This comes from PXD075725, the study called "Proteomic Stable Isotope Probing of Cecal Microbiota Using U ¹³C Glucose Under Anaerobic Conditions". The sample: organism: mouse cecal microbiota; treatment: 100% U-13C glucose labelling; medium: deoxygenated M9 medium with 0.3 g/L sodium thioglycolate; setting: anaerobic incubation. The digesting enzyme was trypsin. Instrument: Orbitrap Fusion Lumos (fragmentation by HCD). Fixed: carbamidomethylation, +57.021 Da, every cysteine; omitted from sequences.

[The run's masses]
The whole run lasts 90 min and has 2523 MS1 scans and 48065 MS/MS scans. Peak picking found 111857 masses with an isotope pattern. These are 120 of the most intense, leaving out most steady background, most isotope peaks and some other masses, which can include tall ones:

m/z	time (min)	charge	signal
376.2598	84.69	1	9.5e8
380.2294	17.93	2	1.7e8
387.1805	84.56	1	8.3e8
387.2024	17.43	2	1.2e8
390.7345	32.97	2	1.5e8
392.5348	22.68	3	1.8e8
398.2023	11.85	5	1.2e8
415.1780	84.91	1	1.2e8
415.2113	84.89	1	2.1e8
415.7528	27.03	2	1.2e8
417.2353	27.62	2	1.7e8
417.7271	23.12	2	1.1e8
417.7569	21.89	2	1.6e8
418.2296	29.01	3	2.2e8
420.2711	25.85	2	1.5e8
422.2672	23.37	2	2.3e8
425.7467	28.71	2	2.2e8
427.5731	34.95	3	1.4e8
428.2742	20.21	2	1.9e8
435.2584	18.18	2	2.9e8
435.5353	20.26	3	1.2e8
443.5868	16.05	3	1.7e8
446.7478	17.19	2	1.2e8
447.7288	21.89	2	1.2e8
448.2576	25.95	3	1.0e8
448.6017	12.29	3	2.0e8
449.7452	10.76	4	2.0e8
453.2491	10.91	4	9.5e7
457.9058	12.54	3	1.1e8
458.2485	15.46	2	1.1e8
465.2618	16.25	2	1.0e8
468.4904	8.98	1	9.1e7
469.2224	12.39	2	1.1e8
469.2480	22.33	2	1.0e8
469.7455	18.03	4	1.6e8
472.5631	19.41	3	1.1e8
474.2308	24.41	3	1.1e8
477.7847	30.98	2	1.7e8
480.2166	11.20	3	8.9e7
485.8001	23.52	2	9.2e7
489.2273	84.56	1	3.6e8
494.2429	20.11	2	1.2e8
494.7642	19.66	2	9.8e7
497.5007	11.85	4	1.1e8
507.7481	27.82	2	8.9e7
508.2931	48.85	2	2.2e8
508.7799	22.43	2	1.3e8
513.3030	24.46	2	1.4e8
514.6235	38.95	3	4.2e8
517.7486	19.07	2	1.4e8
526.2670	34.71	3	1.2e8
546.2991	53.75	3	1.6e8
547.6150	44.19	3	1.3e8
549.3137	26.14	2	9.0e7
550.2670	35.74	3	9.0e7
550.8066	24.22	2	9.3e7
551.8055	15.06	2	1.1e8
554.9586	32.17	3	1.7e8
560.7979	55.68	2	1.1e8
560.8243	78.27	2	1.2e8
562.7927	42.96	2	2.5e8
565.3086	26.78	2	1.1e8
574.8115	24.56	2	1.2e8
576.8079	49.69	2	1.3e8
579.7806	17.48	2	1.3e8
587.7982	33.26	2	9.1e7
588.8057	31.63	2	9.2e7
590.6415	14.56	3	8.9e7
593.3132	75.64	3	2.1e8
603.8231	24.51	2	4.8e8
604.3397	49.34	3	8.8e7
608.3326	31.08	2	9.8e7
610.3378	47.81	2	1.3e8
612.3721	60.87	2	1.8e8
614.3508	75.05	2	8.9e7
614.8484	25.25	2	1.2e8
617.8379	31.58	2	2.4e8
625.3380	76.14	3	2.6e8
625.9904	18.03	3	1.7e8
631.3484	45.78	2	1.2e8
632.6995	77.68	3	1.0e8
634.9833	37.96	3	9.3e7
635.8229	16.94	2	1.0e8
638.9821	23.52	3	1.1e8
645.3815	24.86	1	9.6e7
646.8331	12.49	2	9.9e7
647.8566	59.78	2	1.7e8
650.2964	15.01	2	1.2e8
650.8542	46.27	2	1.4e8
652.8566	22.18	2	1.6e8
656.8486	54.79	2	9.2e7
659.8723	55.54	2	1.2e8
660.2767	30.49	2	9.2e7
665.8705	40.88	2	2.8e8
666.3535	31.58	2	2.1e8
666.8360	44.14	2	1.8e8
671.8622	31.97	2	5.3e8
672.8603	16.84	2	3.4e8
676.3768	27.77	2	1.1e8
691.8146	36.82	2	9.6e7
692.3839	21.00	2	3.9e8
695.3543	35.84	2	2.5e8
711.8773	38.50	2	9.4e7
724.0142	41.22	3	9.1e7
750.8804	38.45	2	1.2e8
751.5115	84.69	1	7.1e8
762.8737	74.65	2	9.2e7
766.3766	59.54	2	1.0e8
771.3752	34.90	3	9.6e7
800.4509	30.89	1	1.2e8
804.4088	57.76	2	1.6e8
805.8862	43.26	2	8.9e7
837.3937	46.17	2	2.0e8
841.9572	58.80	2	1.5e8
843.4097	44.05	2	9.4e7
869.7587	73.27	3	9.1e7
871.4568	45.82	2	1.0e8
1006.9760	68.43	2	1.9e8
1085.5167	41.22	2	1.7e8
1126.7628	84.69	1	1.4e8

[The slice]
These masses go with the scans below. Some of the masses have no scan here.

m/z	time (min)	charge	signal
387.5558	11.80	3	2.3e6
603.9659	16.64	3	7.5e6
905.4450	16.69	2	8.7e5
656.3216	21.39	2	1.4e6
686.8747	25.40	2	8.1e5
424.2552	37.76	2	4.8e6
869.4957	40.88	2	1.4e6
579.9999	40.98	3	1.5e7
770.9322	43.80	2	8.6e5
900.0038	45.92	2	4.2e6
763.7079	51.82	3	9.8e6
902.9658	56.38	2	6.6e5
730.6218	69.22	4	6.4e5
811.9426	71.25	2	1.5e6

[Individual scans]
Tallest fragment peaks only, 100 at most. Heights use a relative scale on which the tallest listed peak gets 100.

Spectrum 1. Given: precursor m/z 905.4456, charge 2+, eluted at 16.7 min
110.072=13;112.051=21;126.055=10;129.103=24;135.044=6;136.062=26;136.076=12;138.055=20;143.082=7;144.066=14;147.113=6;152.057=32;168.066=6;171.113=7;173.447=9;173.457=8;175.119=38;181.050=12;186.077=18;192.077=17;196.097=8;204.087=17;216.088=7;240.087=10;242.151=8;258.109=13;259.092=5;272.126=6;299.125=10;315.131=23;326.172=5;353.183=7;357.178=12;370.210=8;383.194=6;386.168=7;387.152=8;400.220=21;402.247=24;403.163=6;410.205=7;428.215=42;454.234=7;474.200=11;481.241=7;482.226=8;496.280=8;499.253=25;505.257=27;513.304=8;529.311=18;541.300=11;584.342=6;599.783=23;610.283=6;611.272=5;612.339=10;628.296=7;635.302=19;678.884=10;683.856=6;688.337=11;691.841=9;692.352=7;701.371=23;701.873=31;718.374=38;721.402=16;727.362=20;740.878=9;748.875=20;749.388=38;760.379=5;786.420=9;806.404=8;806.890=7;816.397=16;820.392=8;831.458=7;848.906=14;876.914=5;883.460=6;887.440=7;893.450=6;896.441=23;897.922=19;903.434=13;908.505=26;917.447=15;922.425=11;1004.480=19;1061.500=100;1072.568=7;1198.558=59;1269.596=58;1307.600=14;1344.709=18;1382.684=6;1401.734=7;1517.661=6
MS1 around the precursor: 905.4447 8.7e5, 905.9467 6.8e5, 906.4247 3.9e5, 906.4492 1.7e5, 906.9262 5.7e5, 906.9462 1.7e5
Proposed peptides:
1) IGADAIAHGSTGAGNDQVR (almost certain, 99%)
Interpreted peaks:
* 175.119 = y1
* 402.247 = y3
* 688.337 = y6
* 816.397 = y8
* 917.447 = y9
* 1004.480 = y10
* 1061.500 = y11
* 1198.558 = y12
* 599.783 = y12^2
* 1269.596 = y13
* 635.302 = y13^2
* 1382.684 = y14
* 691.841 = y14^2
* 727.362 = y15^2
* 820.392 = y17^2
* 848.906 = y18^2
* 171.113 = b2
* 242.151 = b3
* 357.178 = b4
* 428.215 = b5
* 541.300 = b6
* 612.339 = b7
* 893.450 = b10
* 410.205 = b5-H2O
* 400.220 = a5
* 513.304 = a6
* 584.342 = a7
* 896.441 = parent-H2O^2
* 258.109 = ADA internal
* 315.131 = GADA internal
* 110.072 = immonium H

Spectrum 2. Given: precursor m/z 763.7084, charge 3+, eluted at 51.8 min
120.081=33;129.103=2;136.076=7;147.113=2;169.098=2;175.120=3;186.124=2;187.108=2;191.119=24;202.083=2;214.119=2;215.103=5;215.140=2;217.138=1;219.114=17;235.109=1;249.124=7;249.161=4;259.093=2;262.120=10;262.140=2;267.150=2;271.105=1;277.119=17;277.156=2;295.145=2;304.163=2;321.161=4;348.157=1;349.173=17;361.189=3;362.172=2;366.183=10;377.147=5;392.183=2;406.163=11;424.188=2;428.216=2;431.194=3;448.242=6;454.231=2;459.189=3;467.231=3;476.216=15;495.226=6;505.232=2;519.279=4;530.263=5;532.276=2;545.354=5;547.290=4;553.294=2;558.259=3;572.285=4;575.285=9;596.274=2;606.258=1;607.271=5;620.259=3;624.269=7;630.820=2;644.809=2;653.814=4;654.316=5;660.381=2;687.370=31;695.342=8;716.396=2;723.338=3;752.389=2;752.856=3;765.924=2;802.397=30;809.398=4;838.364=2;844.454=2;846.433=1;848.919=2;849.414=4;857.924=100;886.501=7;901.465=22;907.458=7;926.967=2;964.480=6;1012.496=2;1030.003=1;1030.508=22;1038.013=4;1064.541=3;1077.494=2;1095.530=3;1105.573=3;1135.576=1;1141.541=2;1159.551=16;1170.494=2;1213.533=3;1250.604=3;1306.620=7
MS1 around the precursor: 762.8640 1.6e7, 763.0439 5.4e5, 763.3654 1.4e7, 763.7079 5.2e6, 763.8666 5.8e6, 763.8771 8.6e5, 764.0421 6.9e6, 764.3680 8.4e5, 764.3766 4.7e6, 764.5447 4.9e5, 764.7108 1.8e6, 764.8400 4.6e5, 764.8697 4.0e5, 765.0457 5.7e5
Proposed peptides:
1) VDFNVPLDENGNVTDDTRIR (almost certain, 99%)
Interpreted peaks:
* 175.120 = y1
* 545.354 = y4
* 660.381 = y5
* 630.820 = y11^2
* 695.342 = y12^2
* 752.856 = y13^2
* 809.398 = y14^2
* 857.924 = y15^2
* 907.458 = y16^2
* 964.480 = y17^2
* 1038.013 = y18^2
* 1095.530 = y19^2
* 215.103 = b2
* 362.172 = b3
* 476.216 = b4
* 575.285 = b5
* 848.919 = y15-H2O^2
* 849.414 = y15-NH3^2
* 459.189 = b4-NH3
* 558.259 = b5-NH3
* 187.108 = a2
* 547.290 = a5
* 361.189 = FNV internal
* 377.147 = DFN internal
* 120.081 = immonium F

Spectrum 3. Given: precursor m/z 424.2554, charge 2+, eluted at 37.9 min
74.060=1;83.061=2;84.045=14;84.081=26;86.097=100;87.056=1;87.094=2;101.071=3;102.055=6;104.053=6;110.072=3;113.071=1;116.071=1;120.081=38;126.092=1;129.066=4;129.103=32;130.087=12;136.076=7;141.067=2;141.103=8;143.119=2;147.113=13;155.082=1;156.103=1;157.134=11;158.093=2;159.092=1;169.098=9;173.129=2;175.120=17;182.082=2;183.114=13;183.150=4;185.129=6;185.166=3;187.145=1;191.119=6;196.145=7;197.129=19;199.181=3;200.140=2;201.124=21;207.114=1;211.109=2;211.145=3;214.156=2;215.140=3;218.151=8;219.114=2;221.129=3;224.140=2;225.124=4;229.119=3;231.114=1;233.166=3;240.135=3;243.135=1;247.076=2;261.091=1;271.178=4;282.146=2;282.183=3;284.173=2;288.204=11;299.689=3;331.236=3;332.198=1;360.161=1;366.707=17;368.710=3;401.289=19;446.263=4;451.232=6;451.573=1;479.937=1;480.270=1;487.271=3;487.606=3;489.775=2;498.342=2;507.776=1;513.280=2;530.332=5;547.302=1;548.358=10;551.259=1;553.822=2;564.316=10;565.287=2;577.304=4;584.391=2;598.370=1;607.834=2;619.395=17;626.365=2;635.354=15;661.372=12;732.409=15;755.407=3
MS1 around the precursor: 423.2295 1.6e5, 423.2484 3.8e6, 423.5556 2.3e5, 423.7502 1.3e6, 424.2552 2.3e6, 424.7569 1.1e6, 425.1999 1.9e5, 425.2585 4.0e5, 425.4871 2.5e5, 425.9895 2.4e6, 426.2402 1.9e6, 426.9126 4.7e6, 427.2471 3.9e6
Proposed peptides: unassigned

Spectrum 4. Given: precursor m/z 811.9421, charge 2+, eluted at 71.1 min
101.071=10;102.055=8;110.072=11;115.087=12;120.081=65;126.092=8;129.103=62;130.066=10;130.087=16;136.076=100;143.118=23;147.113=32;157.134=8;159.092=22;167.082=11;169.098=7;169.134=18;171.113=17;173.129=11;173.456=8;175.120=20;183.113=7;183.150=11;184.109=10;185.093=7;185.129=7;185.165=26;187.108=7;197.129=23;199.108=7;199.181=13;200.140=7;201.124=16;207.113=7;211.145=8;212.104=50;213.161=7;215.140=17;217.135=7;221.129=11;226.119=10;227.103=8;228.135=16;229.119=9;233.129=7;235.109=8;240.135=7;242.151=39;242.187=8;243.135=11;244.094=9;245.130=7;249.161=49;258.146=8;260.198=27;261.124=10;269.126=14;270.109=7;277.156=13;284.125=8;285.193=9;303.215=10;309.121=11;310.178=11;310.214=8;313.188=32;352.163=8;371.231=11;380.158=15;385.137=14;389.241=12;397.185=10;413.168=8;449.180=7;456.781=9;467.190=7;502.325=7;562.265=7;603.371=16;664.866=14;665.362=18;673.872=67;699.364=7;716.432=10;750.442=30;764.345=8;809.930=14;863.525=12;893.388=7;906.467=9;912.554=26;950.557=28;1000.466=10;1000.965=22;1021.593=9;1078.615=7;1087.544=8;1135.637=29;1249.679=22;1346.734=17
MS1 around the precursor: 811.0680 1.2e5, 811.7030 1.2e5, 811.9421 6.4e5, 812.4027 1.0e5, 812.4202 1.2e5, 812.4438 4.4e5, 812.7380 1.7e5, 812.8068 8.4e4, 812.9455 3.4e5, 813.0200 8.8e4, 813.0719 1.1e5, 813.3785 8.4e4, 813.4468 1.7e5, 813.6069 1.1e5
Proposed peptides:
1) LYPNGGASIFTIELK (almost certain, 99%)
Interpreted peaks:
* 147.113 = y1
* 260.198 = y2
* 389.241 = y3
* 502.325 = y4
* 603.371 = y5
* 750.442 = y6
* 863.525 = y7
* 950.557 = y8
* 1021.593 = y9
* 1078.615 = y10
* 1135.637 = y11
* 1249.679 = y12
* 1346.734 = y13
* 673.872 = y13^2
* 277.156 = b2
* 129.103 = y1-H2O
* 130.087 = y1-NH3
* 242.187 = y2-H2O
* 371.231 = y3-H2O
* 664.866 = y13-H2O^2
* 665.362 = y13-NH3^2
* 249.161 = a2
* 269.126 = PNG internal
* 397.185 = PNGGA internal
* 102.055 = immonium E
* 120.081 = immonium F
* 136.076 = immonium Y

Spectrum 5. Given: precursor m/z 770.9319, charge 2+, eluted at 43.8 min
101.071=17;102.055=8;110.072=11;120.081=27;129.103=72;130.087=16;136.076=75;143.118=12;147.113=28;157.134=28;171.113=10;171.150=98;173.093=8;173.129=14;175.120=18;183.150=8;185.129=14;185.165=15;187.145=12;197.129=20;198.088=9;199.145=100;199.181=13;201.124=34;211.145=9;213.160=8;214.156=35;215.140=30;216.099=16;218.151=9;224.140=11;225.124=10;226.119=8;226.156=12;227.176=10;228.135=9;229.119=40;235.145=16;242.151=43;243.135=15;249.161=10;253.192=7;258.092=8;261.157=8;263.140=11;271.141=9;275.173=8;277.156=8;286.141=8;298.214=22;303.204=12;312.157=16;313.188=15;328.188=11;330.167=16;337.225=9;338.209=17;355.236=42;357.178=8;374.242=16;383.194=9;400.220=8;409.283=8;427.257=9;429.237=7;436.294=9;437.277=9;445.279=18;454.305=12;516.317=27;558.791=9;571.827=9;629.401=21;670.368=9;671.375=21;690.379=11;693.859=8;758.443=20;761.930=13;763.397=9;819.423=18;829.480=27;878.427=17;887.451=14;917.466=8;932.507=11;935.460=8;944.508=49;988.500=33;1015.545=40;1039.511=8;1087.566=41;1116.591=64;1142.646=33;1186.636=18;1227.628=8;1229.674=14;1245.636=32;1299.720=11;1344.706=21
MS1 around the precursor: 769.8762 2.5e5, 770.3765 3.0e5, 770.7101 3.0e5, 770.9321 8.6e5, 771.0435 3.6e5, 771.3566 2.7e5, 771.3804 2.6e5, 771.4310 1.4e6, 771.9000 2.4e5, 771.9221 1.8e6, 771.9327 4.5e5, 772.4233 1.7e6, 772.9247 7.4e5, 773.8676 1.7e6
Proposed peptides:
1) QLLVVTDTPAGEVAK (almost certain, 98%)
Interpreted peaks:
* 147.113 = y1
* 218.151 = y2
* 671.375 = y7
* 887.451 = y9
* 988.500 = y10
* 1087.566 = y11
* 1186.636 = y12
* 1299.720 = y13
* 242.151 = b2
* 355.236 = b3
* 454.305 = b4
* 129.103 = y1-H2O
* 130.087 = y1-NH3
* 201.124 = y2-NH3
* 429.237 = y4-NH3
* 224.140 = b2-H2O
* 225.124 = b2-NH3
* 337.225 = b3-H2O
* 338.209 = b3-NH3
* 436.294 = b4-H2O
* 437.277 = b4-NH3
* 101.071 = a1
* 214.156 = a2
* 761.930 = parent-H2O^2
* 226.119 = PAG internal
* 286.141 = GEV internal
* 357.178 = AGEV internal
* 102.055 = immonium E
Probable second peptide in the scan: VVVETADAEIAAAGVK/2 at m/z 771.92, with b2 199.145, b3 298.214, y3 303.204, y4 374.242, b4 427.257, y5 445.279, y6 516.317, y7 629.401, y8 758.443, y9 829.480, y10 944.508, y11 1015.545, y12 1116.591, y13 1245.636, y14 1344.706

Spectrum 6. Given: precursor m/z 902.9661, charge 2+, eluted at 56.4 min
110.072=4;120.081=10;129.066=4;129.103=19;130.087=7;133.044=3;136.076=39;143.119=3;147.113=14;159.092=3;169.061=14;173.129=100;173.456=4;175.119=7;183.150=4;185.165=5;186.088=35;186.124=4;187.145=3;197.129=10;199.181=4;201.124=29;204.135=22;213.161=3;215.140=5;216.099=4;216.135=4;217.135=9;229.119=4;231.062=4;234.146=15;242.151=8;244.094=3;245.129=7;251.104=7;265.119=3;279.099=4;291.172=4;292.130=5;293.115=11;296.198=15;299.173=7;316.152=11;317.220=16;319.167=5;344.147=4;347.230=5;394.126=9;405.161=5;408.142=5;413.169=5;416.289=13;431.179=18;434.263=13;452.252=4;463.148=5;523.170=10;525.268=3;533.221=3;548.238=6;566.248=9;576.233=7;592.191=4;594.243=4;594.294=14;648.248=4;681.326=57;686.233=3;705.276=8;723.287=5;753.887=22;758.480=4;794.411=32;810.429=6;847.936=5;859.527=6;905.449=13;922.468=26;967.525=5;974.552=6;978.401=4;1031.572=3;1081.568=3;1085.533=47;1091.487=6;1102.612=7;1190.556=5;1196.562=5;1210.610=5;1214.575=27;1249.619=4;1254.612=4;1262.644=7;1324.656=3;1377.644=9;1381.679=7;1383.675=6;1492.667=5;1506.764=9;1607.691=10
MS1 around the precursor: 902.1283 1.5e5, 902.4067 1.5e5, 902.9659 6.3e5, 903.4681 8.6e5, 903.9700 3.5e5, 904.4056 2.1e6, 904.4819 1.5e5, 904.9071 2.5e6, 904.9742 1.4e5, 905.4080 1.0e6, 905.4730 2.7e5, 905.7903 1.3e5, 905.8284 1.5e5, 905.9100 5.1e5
Proposed peptides:
1) GQLPFCQDTGTAIVIGK (almost certain, 99%)
Interpreted peaks:
* 147.113 = y1
* 204.135 = y2
* 317.220 = y3
* 416.289 = y4
* 758.480 = y8
* 859.527 = y9
* 974.552 = y10
* 1102.612 = y11
* 1262.644 = y12
* 1506.764 = y14
* 753.887 = y14^2
* 810.429 = y15^2
* 186.088 = b2
* 299.173 = b3
* 129.103 = y1-H2O
* 130.087 = y1-NH3
* 186.124 = y2-H2O
* 169.061 = b2-NH3
* 120.081 = immonium F
* 133.044 = immonium C(cam)

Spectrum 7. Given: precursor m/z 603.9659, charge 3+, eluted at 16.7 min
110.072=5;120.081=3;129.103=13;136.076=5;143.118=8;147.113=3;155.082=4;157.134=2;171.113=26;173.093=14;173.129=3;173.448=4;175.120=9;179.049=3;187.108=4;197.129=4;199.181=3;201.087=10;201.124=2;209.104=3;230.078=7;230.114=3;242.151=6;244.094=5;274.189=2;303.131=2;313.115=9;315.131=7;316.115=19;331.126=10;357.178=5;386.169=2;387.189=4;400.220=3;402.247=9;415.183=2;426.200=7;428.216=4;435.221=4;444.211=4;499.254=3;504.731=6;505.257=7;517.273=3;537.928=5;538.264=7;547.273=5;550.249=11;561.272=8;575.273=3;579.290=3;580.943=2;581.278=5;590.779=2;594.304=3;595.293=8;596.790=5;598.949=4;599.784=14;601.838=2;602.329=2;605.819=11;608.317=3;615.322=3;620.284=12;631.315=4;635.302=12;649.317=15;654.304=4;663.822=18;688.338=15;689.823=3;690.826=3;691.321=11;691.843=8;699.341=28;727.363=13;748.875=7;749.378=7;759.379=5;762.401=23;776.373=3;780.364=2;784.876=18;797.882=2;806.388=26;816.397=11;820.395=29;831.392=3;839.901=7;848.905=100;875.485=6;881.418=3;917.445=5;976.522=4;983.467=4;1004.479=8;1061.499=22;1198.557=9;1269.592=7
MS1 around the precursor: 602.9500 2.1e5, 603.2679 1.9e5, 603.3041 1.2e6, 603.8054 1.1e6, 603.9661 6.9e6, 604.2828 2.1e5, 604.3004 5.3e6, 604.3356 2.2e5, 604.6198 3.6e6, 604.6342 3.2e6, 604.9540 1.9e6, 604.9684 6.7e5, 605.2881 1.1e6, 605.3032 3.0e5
The same neutral mass as scan 1, at another charge and at about the same time. The peaks in common include scan 1's y12, y12^2, y13, y13^2, y14^2, y15^2, y17^2 and y18^2.
Proposed peptides:
1) IGADAIAHGSTGAGNDQVR (almost certain, 99%)
Interpreted peaks:
* 175.120 = y1
* 274.189 = y2
* 402.247 = y3
* 517.273 = y4
* 631.315 = y5
* 688.338 = y6
* 759.379 = y7
* 816.397 = y8
* 917.445 = y9
* 1004.479 = y10
* 1061.499 = y11
* 1198.557 = y12
* 599.784 = y12^2
* 1269.592 = y13
* 635.302 = y13^2
* 691.843 = y14^2
* 727.363 = y15^2
* 784.876 = y16^2
* 820.395 = y17^2
* 848.905 = y18^2
* 171.113 = b2
* 242.151 = b3
* 357.178 = b4
* 428.216 = b5
* 590.779 = y12-H2O^2
* 839.901 = y18-H2O^2
* 143.118 = a2
* 400.220 = a5
* 209.104 = AH internal
* 230.078 = ND internal
* 230.114 = TGA internal
* 244.094 = DQ internal
* 303.131 = GSTG internal
* 315.131 = GADA internal
* 110.072 = immonium H

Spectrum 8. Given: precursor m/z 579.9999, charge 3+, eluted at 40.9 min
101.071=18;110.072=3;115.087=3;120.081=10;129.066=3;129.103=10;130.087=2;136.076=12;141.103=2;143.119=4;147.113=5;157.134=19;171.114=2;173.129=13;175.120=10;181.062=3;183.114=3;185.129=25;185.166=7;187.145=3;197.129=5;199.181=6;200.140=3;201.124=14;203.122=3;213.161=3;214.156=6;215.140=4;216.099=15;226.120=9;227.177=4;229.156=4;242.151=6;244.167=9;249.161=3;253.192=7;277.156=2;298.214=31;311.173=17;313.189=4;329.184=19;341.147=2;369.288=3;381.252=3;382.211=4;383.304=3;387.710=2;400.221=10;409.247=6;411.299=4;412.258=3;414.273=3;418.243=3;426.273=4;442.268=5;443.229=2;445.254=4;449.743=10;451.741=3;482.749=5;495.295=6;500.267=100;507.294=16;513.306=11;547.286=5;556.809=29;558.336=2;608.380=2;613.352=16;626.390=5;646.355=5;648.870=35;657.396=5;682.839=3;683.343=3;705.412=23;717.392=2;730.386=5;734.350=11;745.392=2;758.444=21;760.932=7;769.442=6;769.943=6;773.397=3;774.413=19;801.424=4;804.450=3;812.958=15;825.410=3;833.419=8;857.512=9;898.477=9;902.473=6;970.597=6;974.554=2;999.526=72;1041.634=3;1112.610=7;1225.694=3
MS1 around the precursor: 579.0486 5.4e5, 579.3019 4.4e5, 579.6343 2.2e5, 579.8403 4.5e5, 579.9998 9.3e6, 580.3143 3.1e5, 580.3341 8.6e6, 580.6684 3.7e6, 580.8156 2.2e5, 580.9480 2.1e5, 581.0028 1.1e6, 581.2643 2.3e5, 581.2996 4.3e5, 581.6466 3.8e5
Proposed peptides:
1) ISQLALLPQGAVEKDR (almost certain, 99%)
Interpreted peaks:
* 175.120 = y1
* 418.243 = y3
* 547.286 = y4
* 646.355 = y5
* 717.392 = y6
* 774.413 = y7
* 387.710 = y7^2
* 902.473 = y8
* 451.741 = y8^2
* 999.526 = y9
* 500.267 = y9^2
* 1112.610 = y10
* 556.809 = y10^2
* 1225.694 = y11
* 613.352 = y11^2
* 648.870 = y12^2
* 705.412 = y13^2
* 769.442 = y14^2
* 812.958 = y15^2
* 201.124 = b2
* 329.184 = b3
* 442.268 = b4
* 513.306 = b5
* 626.390 = b6
* 443.229 = y8-NH3^2
* 760.932 = y14-NH3^2
* 804.450 = y15-NH3^2
* 183.114 = b2-H2O
* 311.173 = b3-H2O
* 495.295 = b5-H2O
* 608.380 = b6-H2O
* 173.129 = a2
* 414.273 = a4
* 129.066 = GA internal
* 143.119 = AV-CO internal
* 157.134 = LA-CO internal
* 171.114 = AV internal
* 185.129 = LA internal
* 199.181 = LL-CO internal
* 214.156 = QL-CO internal
* 216.099 = SQ internal
* 226.120 = PQ internal
* 227.177 = LL internal
* 242.151 = QL internal
* 298.214 = LAL internal
* 313.189 = QLA internal
* 400.221 = SQLA internal
* 411.299 = LALL internal
* 426.273 = QLAL internal
* 101.071 = immonium Q
* 769.943 = y14^2 isotope

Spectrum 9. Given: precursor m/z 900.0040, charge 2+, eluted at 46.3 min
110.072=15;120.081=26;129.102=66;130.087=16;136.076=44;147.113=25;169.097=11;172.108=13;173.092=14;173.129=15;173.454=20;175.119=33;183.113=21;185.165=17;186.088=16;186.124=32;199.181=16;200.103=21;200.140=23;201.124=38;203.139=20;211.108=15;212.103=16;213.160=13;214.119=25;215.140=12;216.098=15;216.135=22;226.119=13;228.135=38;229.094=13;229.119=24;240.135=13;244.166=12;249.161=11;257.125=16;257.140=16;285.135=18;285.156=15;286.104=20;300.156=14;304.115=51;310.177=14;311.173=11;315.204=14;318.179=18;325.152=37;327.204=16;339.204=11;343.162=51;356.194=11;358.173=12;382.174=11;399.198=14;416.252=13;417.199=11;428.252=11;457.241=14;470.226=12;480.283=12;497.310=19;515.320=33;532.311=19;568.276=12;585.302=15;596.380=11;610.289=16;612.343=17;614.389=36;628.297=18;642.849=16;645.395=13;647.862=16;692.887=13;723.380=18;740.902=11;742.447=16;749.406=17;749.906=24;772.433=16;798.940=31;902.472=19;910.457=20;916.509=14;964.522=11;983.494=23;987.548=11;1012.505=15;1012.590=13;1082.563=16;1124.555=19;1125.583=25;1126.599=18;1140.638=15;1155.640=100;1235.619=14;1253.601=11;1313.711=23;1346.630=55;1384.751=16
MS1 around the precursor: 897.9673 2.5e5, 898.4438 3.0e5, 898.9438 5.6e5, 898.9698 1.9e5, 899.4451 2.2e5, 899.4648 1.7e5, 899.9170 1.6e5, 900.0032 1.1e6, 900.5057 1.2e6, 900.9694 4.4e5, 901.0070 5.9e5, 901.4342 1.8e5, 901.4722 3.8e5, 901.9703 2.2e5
Proposed peptides:
1) SKVTVVGAGNVGATAANVIA (almost certain, 99%)
Interpreted peaks:
* 203.139 = y2
* 216.135 = b2
* 315.204 = b3
* 416.252 = b4
* 515.320 = b5
* 614.389 = b6
* 742.447 = b8
* 1012.590 = b11
* 1140.638 = b13
* 749.406 = b17^2
* 798.940 = b18^2
* 497.310 = b5-H2O
* 596.380 = b6-H2O
* 612.343 = b14-H2O^2
* 647.862 = b15-H2O^2
* 749.906 = b17^2 isotope

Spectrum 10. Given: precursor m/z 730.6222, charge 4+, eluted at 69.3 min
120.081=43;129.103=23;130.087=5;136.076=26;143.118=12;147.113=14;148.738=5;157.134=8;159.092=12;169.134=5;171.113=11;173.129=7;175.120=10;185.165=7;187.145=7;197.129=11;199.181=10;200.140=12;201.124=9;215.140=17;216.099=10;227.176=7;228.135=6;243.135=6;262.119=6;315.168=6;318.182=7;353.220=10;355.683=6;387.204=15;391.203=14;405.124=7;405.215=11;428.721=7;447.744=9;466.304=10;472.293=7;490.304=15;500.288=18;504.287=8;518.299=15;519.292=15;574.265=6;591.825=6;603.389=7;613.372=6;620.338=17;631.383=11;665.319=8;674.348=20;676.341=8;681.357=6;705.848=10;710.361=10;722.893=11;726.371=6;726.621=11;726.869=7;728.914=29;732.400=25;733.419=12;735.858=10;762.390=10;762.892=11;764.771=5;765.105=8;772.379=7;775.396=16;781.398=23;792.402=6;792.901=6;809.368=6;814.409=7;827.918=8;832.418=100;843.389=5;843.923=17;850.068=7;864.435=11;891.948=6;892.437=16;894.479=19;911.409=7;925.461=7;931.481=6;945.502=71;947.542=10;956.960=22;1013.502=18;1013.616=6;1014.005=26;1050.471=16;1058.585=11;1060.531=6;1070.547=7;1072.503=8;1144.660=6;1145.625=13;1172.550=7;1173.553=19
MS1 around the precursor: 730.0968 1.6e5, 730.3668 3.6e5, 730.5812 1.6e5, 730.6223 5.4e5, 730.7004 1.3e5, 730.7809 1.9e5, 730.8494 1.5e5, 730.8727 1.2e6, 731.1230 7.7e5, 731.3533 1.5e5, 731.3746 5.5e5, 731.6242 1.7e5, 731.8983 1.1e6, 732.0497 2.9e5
Proposed peptides:
1) RPQEAQALLEEAIKEMPENREFYK (highly likely, 90%)
Interpreted peaks:
* 147.113 = y1
* 428.721 = y6^2
* 735.858 = y11^2
* 792.402 = y12^2
* 827.918 = y13^2
* 892.437 = y14^2
* 956.960 = y15^2
* 1013.502 = y16^2
* 710.361 = b6
* 355.683 = b6^2
* 781.398 = b7
* 391.203 = b7^2
* 894.479 = b8
* 447.744 = b8^2
* 504.287 = b9^2
* 129.103 = y1-H2O
* 130.087 = y1-NH3
* 726.371 = parent-NH3^4
* 120.081 = immonium F
* 136.076 = immonium Y
* 726.621 = parent-NH3^4 isotope
* 726.869 = parent-NH3^4 2nd isotope
* 792.901 = y12^2 isotope
* 1014.005 = y16^2 isotope

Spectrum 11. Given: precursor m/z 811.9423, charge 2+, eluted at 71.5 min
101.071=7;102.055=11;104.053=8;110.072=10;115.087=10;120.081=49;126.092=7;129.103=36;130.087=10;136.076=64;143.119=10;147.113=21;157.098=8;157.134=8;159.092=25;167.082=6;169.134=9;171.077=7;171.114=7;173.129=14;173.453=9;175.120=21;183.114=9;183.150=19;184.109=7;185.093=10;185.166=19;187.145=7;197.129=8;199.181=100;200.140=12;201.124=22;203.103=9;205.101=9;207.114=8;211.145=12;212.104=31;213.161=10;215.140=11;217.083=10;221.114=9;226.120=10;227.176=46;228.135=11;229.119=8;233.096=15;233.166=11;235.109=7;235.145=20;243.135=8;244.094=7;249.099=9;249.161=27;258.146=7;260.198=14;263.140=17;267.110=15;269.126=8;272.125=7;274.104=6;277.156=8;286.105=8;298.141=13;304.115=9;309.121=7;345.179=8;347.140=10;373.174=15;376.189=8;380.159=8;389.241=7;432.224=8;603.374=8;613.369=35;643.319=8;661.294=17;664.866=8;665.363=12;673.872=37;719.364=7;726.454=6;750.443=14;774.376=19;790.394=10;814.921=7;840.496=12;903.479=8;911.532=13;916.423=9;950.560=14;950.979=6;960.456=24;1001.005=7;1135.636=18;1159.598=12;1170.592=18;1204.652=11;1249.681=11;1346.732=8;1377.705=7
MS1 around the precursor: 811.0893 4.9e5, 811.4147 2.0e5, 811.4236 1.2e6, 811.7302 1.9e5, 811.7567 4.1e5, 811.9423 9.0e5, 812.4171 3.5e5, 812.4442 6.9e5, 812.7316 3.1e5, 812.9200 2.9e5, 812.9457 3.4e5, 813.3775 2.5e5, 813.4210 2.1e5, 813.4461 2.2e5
The same precursor as scan 4 and at about the same time. The peaks in common include scan 4's y3, y5, y6, y8, y11, y12, y13 and y13^2.
Proposed peptides:
1) LYPNGGASIFTIELK (almost certain, 99%)
Interpreted peaks:
* 147.113 = y1
* 260.198 = y2
* 389.241 = y3
* 603.374 = y5
* 750.443 = y6
* 950.560 = y8
* 1135.636 = y11
* 1249.681 = y12
* 1346.732 = y13
* 673.872 = y13^2
* 277.156 = b2
* 129.103 = y1-H2O
* 130.087 = y1-NH3
* 664.866 = y13-H2O^2
* 665.363 = y13-NH3^2
* 249.161 = a2
* 269.126 = PNG internal
* 102.055 = immonium E
* 120.081 = immonium F
* 136.076 = immonium Y

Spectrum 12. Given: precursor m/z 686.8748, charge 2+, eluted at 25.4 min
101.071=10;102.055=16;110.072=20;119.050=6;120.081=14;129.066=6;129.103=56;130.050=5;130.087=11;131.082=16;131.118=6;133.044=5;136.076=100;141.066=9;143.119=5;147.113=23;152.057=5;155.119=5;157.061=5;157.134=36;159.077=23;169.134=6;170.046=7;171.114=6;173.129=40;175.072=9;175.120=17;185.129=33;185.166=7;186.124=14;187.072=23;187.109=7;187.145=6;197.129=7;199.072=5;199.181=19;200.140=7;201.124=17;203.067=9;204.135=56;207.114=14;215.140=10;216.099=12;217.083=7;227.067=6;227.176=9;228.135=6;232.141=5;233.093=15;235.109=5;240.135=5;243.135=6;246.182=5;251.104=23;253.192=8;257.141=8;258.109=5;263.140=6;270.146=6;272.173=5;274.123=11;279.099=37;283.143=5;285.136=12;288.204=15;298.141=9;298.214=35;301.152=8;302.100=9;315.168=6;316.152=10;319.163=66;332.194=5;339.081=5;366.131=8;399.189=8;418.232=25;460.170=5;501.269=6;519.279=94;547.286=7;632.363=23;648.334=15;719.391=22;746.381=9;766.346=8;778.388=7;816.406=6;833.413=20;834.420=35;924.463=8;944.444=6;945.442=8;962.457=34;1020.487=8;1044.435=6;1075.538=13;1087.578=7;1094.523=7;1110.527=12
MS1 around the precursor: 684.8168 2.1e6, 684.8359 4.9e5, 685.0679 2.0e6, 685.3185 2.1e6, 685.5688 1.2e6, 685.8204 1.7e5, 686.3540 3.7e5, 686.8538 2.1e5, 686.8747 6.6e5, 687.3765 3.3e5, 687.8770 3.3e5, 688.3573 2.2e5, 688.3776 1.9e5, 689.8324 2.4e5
Proposed peptides:
1) ALLIENATNTNAK (almost certain, 99%)
Interpreted peaks:
* 147.113 = y1
* 332.194 = y3
* 547.286 = y5
* 648.334 = y6
* 833.413 = y8
* 962.457 = y9
* 1075.538 = y10
* 185.129 = b2
* 298.214 = b3
* 129.103 = y1-H2O
* 130.087 = y1-NH3
* 200.140 = y2-H2O
* 201.124 = y2-NH3
* 315.168 = y3-NH3
* 944.444 = y9-H2O
* 157.134 = a2
* 102.055 = immonium E

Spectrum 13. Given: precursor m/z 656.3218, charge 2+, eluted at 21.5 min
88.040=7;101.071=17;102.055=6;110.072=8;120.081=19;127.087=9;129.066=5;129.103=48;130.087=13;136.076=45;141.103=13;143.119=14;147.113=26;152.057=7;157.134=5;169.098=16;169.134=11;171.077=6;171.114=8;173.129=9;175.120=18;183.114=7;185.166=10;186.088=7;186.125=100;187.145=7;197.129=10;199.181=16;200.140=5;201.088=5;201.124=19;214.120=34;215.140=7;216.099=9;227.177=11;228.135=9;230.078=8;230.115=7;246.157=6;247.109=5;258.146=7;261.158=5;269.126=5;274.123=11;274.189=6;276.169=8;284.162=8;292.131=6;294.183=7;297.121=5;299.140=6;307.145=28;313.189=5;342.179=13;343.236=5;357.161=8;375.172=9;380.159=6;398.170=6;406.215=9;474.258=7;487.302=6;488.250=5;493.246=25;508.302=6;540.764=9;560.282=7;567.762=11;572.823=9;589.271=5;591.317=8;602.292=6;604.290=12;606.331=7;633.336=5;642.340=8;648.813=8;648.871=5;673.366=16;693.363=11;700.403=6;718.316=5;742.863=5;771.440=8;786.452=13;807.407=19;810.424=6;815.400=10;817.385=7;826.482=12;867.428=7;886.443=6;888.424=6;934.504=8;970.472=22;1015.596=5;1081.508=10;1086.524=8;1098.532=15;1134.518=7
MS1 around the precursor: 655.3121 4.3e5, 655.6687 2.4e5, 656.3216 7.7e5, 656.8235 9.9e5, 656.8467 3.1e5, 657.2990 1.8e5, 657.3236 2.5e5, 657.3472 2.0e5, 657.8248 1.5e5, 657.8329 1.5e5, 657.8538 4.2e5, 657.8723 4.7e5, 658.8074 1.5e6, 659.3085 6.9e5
Proposed peptides:
1) NVQYNSLSVCK (almost certain, 99%)
Interpreted peaks:
* 147.113 = y1
* 307.145 = y2
* 406.215 = y3
* 493.246 = y4
* 606.331 = y5
* 693.363 = y6
* 807.407 = y7
* 970.472 = y8
* 1098.532 = y9
* 214.120 = b2
* 342.179 = b3
* 129.103 = y1-H2O
* 130.087 = y1-NH3
* 1081.508 = y9-NH3
* 540.764 = y9-H2O^2
* 888.424 = b8-H2O
* 186.125 = a2
* 101.071 = immonium Q
* 136.076 = immonium Y

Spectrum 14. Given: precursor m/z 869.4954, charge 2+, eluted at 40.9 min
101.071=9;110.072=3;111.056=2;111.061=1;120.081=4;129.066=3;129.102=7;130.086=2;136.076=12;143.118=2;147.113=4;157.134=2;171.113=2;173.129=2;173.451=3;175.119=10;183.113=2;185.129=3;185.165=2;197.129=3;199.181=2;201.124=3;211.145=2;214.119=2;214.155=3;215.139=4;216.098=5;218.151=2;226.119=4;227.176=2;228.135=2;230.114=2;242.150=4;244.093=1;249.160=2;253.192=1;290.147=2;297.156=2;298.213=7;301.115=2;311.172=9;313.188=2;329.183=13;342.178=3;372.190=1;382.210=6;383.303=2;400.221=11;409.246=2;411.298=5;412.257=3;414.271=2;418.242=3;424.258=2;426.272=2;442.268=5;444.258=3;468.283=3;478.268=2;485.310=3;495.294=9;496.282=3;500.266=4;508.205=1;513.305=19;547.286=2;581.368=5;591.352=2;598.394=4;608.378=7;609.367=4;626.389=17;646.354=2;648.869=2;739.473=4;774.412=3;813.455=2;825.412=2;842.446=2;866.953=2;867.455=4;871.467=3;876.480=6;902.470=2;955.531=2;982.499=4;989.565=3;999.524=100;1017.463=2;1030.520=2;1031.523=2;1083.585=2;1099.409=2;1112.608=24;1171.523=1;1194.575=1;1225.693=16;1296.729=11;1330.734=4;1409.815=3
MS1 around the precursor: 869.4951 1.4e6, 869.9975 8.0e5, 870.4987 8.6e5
Same neutral mass as scan 8, in a different charge state and at about the same time. Recurring here: that scan's y5, y7, y8, y9, y9^2, y10, y11 and y12^2.
Proposed peptides:
1) ISQLALLPQGAVEKDR (almost certain, 99%)
Interpreted peaks:
* 175.119 = y1
* 290.147 = y2
* 418.242 = y3
* 547.286 = y4
* 646.354 = y5
* 774.412 = y7
* 902.470 = y8
* 999.524 = y9
* 500.266 = y9^2
* 1112.608 = y10
* 1225.693 = y11
* 1296.729 = y12
* 648.869 = y12^2
* 1409.815 = y13
* 201.124 = b2
* 329.183 = b3
* 442.268 = b4
* 513.305 = b5
* 626.389 = b6
* 739.473 = b7
* 982.499 = y9-NH3
* 183.113 = b2-H2O
* 311.172 = b3-H2O
* 424.258 = b4-H2O
* 495.294 = b5-H2O
* 496.282 = b5-NH3
* 608.378 = b6-H2O
* 609.367 = b6-NH3
* 173.129 = a2
* 414.271 = a4
* 485.310 = a5
* 598.394 = a6
* 129.066 = GA internal
* 143.118 = AV-CO internal
* 157.134 = LA-CO internal
* 171.113 = AV internal
* 185.129 = LA internal
* 199.181 = LL-CO internal
* 211.145 = LP internal
* 214.155 = QL-CO internal
* 216.098 = SQ internal
* 226.119 = PQ internal
* 227.176 = LL internal
* 228.135 = GAV internal
* 242.150 = QL internal
* 298.213 = LAL internal
* 313.188 = QLA internal
* 400.221 = SQLA internal
* 411.298 = LALL internal
* 426.272 = QLAL internal
* 101.071 = immonium Q

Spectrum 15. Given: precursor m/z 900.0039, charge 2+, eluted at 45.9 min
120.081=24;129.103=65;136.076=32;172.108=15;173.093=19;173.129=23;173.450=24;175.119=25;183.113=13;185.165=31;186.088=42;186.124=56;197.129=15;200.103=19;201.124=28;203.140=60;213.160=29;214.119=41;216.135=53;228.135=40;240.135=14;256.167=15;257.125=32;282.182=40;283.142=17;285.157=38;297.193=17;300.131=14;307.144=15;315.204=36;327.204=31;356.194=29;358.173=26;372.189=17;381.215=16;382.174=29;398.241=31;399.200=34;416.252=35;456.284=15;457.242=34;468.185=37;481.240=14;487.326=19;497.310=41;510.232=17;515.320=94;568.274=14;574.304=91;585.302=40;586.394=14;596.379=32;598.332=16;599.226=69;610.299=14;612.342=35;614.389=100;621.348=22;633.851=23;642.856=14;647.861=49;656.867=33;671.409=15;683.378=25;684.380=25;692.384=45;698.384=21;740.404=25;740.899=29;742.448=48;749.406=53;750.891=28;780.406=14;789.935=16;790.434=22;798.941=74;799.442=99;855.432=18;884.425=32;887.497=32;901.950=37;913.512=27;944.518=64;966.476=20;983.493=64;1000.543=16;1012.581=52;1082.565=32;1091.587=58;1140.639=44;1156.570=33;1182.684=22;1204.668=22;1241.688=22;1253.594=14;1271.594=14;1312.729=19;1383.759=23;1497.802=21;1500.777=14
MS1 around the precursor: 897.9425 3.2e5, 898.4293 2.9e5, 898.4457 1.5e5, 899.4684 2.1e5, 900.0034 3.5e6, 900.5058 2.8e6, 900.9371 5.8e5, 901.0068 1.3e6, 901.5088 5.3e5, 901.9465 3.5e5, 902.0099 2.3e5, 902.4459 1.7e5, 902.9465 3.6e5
The same precursor as scan 9 and at about the same time. Shared peaks include that scan's b5, b6, b8, b11, b13, b17^2, b18^2 and y2.
Proposed peptides:
1) SKVTVVGAGNVGATAANVIA (almost certain, 99%)
Interpreted peaks:
* 203.140 = y2
* 1000.543 = y11
* 216.135 = b2
* 315.204 = b3
* 416.252 = b4
* 515.320 = b5
* 614.389 = b6
* 671.409 = b7
* 742.448 = b8
* 913.512 = b10
* 1012.581 = b11
* 1140.639 = b13
* 1241.688 = b14
* 621.348 = b14^2
* 1312.729 = b15
* 656.867 = b15^2
* 1383.759 = b16
* 692.384 = b16^2
* 1497.802 = b17
* 749.406 = b17^2
* 798.941 = b18^2
* 297.193 = b3-H2O
* 398.241 = b4-H2O
* 497.310 = b5-H2O
* 596.379 = b6-H2O
* 612.342 = b14-H2O^2
* 647.861 = b15-H2O^2
* 683.378 = b16-H2O^2
* 740.404 = b17-H2O^2
* 740.899 = b17-NH3^2
* 789.935 = b18-H2O^2
* 790.434 = b18-NH3^2
* 487.326 = a5
* 586.394 = a6
* 186.088 = GAG internal
* 228.135 = VGA internal
* 256.167 = VVG internal
* 257.125 = AAN internal
* 285.157 = ANV internal
* 300.131 = GAGN internal
* 327.204 = NVI internal
* 356.194 = AANV internal
* 358.173 = TAAN internal
* 799.442 = b18^2 isotope

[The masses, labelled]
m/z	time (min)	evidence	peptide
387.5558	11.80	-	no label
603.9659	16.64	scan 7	IGADAIAHGSTGAGNDQVR
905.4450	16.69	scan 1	IGADAIAHGSTGAGNDQVR
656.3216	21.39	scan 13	NVQYNSLSVCK
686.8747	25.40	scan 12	ALLIENATNTNAK
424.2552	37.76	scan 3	no label
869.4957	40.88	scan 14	ISQLALLPQGAVEKDR
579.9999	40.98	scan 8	ISQLALLPQGAVEKDR
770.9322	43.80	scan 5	QLLVVTDTPAGEVAK
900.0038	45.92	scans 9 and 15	SKVTVVGAGNVGATAANVIA
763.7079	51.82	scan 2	VDFNVPLDENGNVTDDTRIR
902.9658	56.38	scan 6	GQLPFCQDTGTAIVIGK
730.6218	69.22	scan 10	RPQEAQALLEEAIKEMPENREFYK
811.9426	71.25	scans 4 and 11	LYPNGGASIFTIELK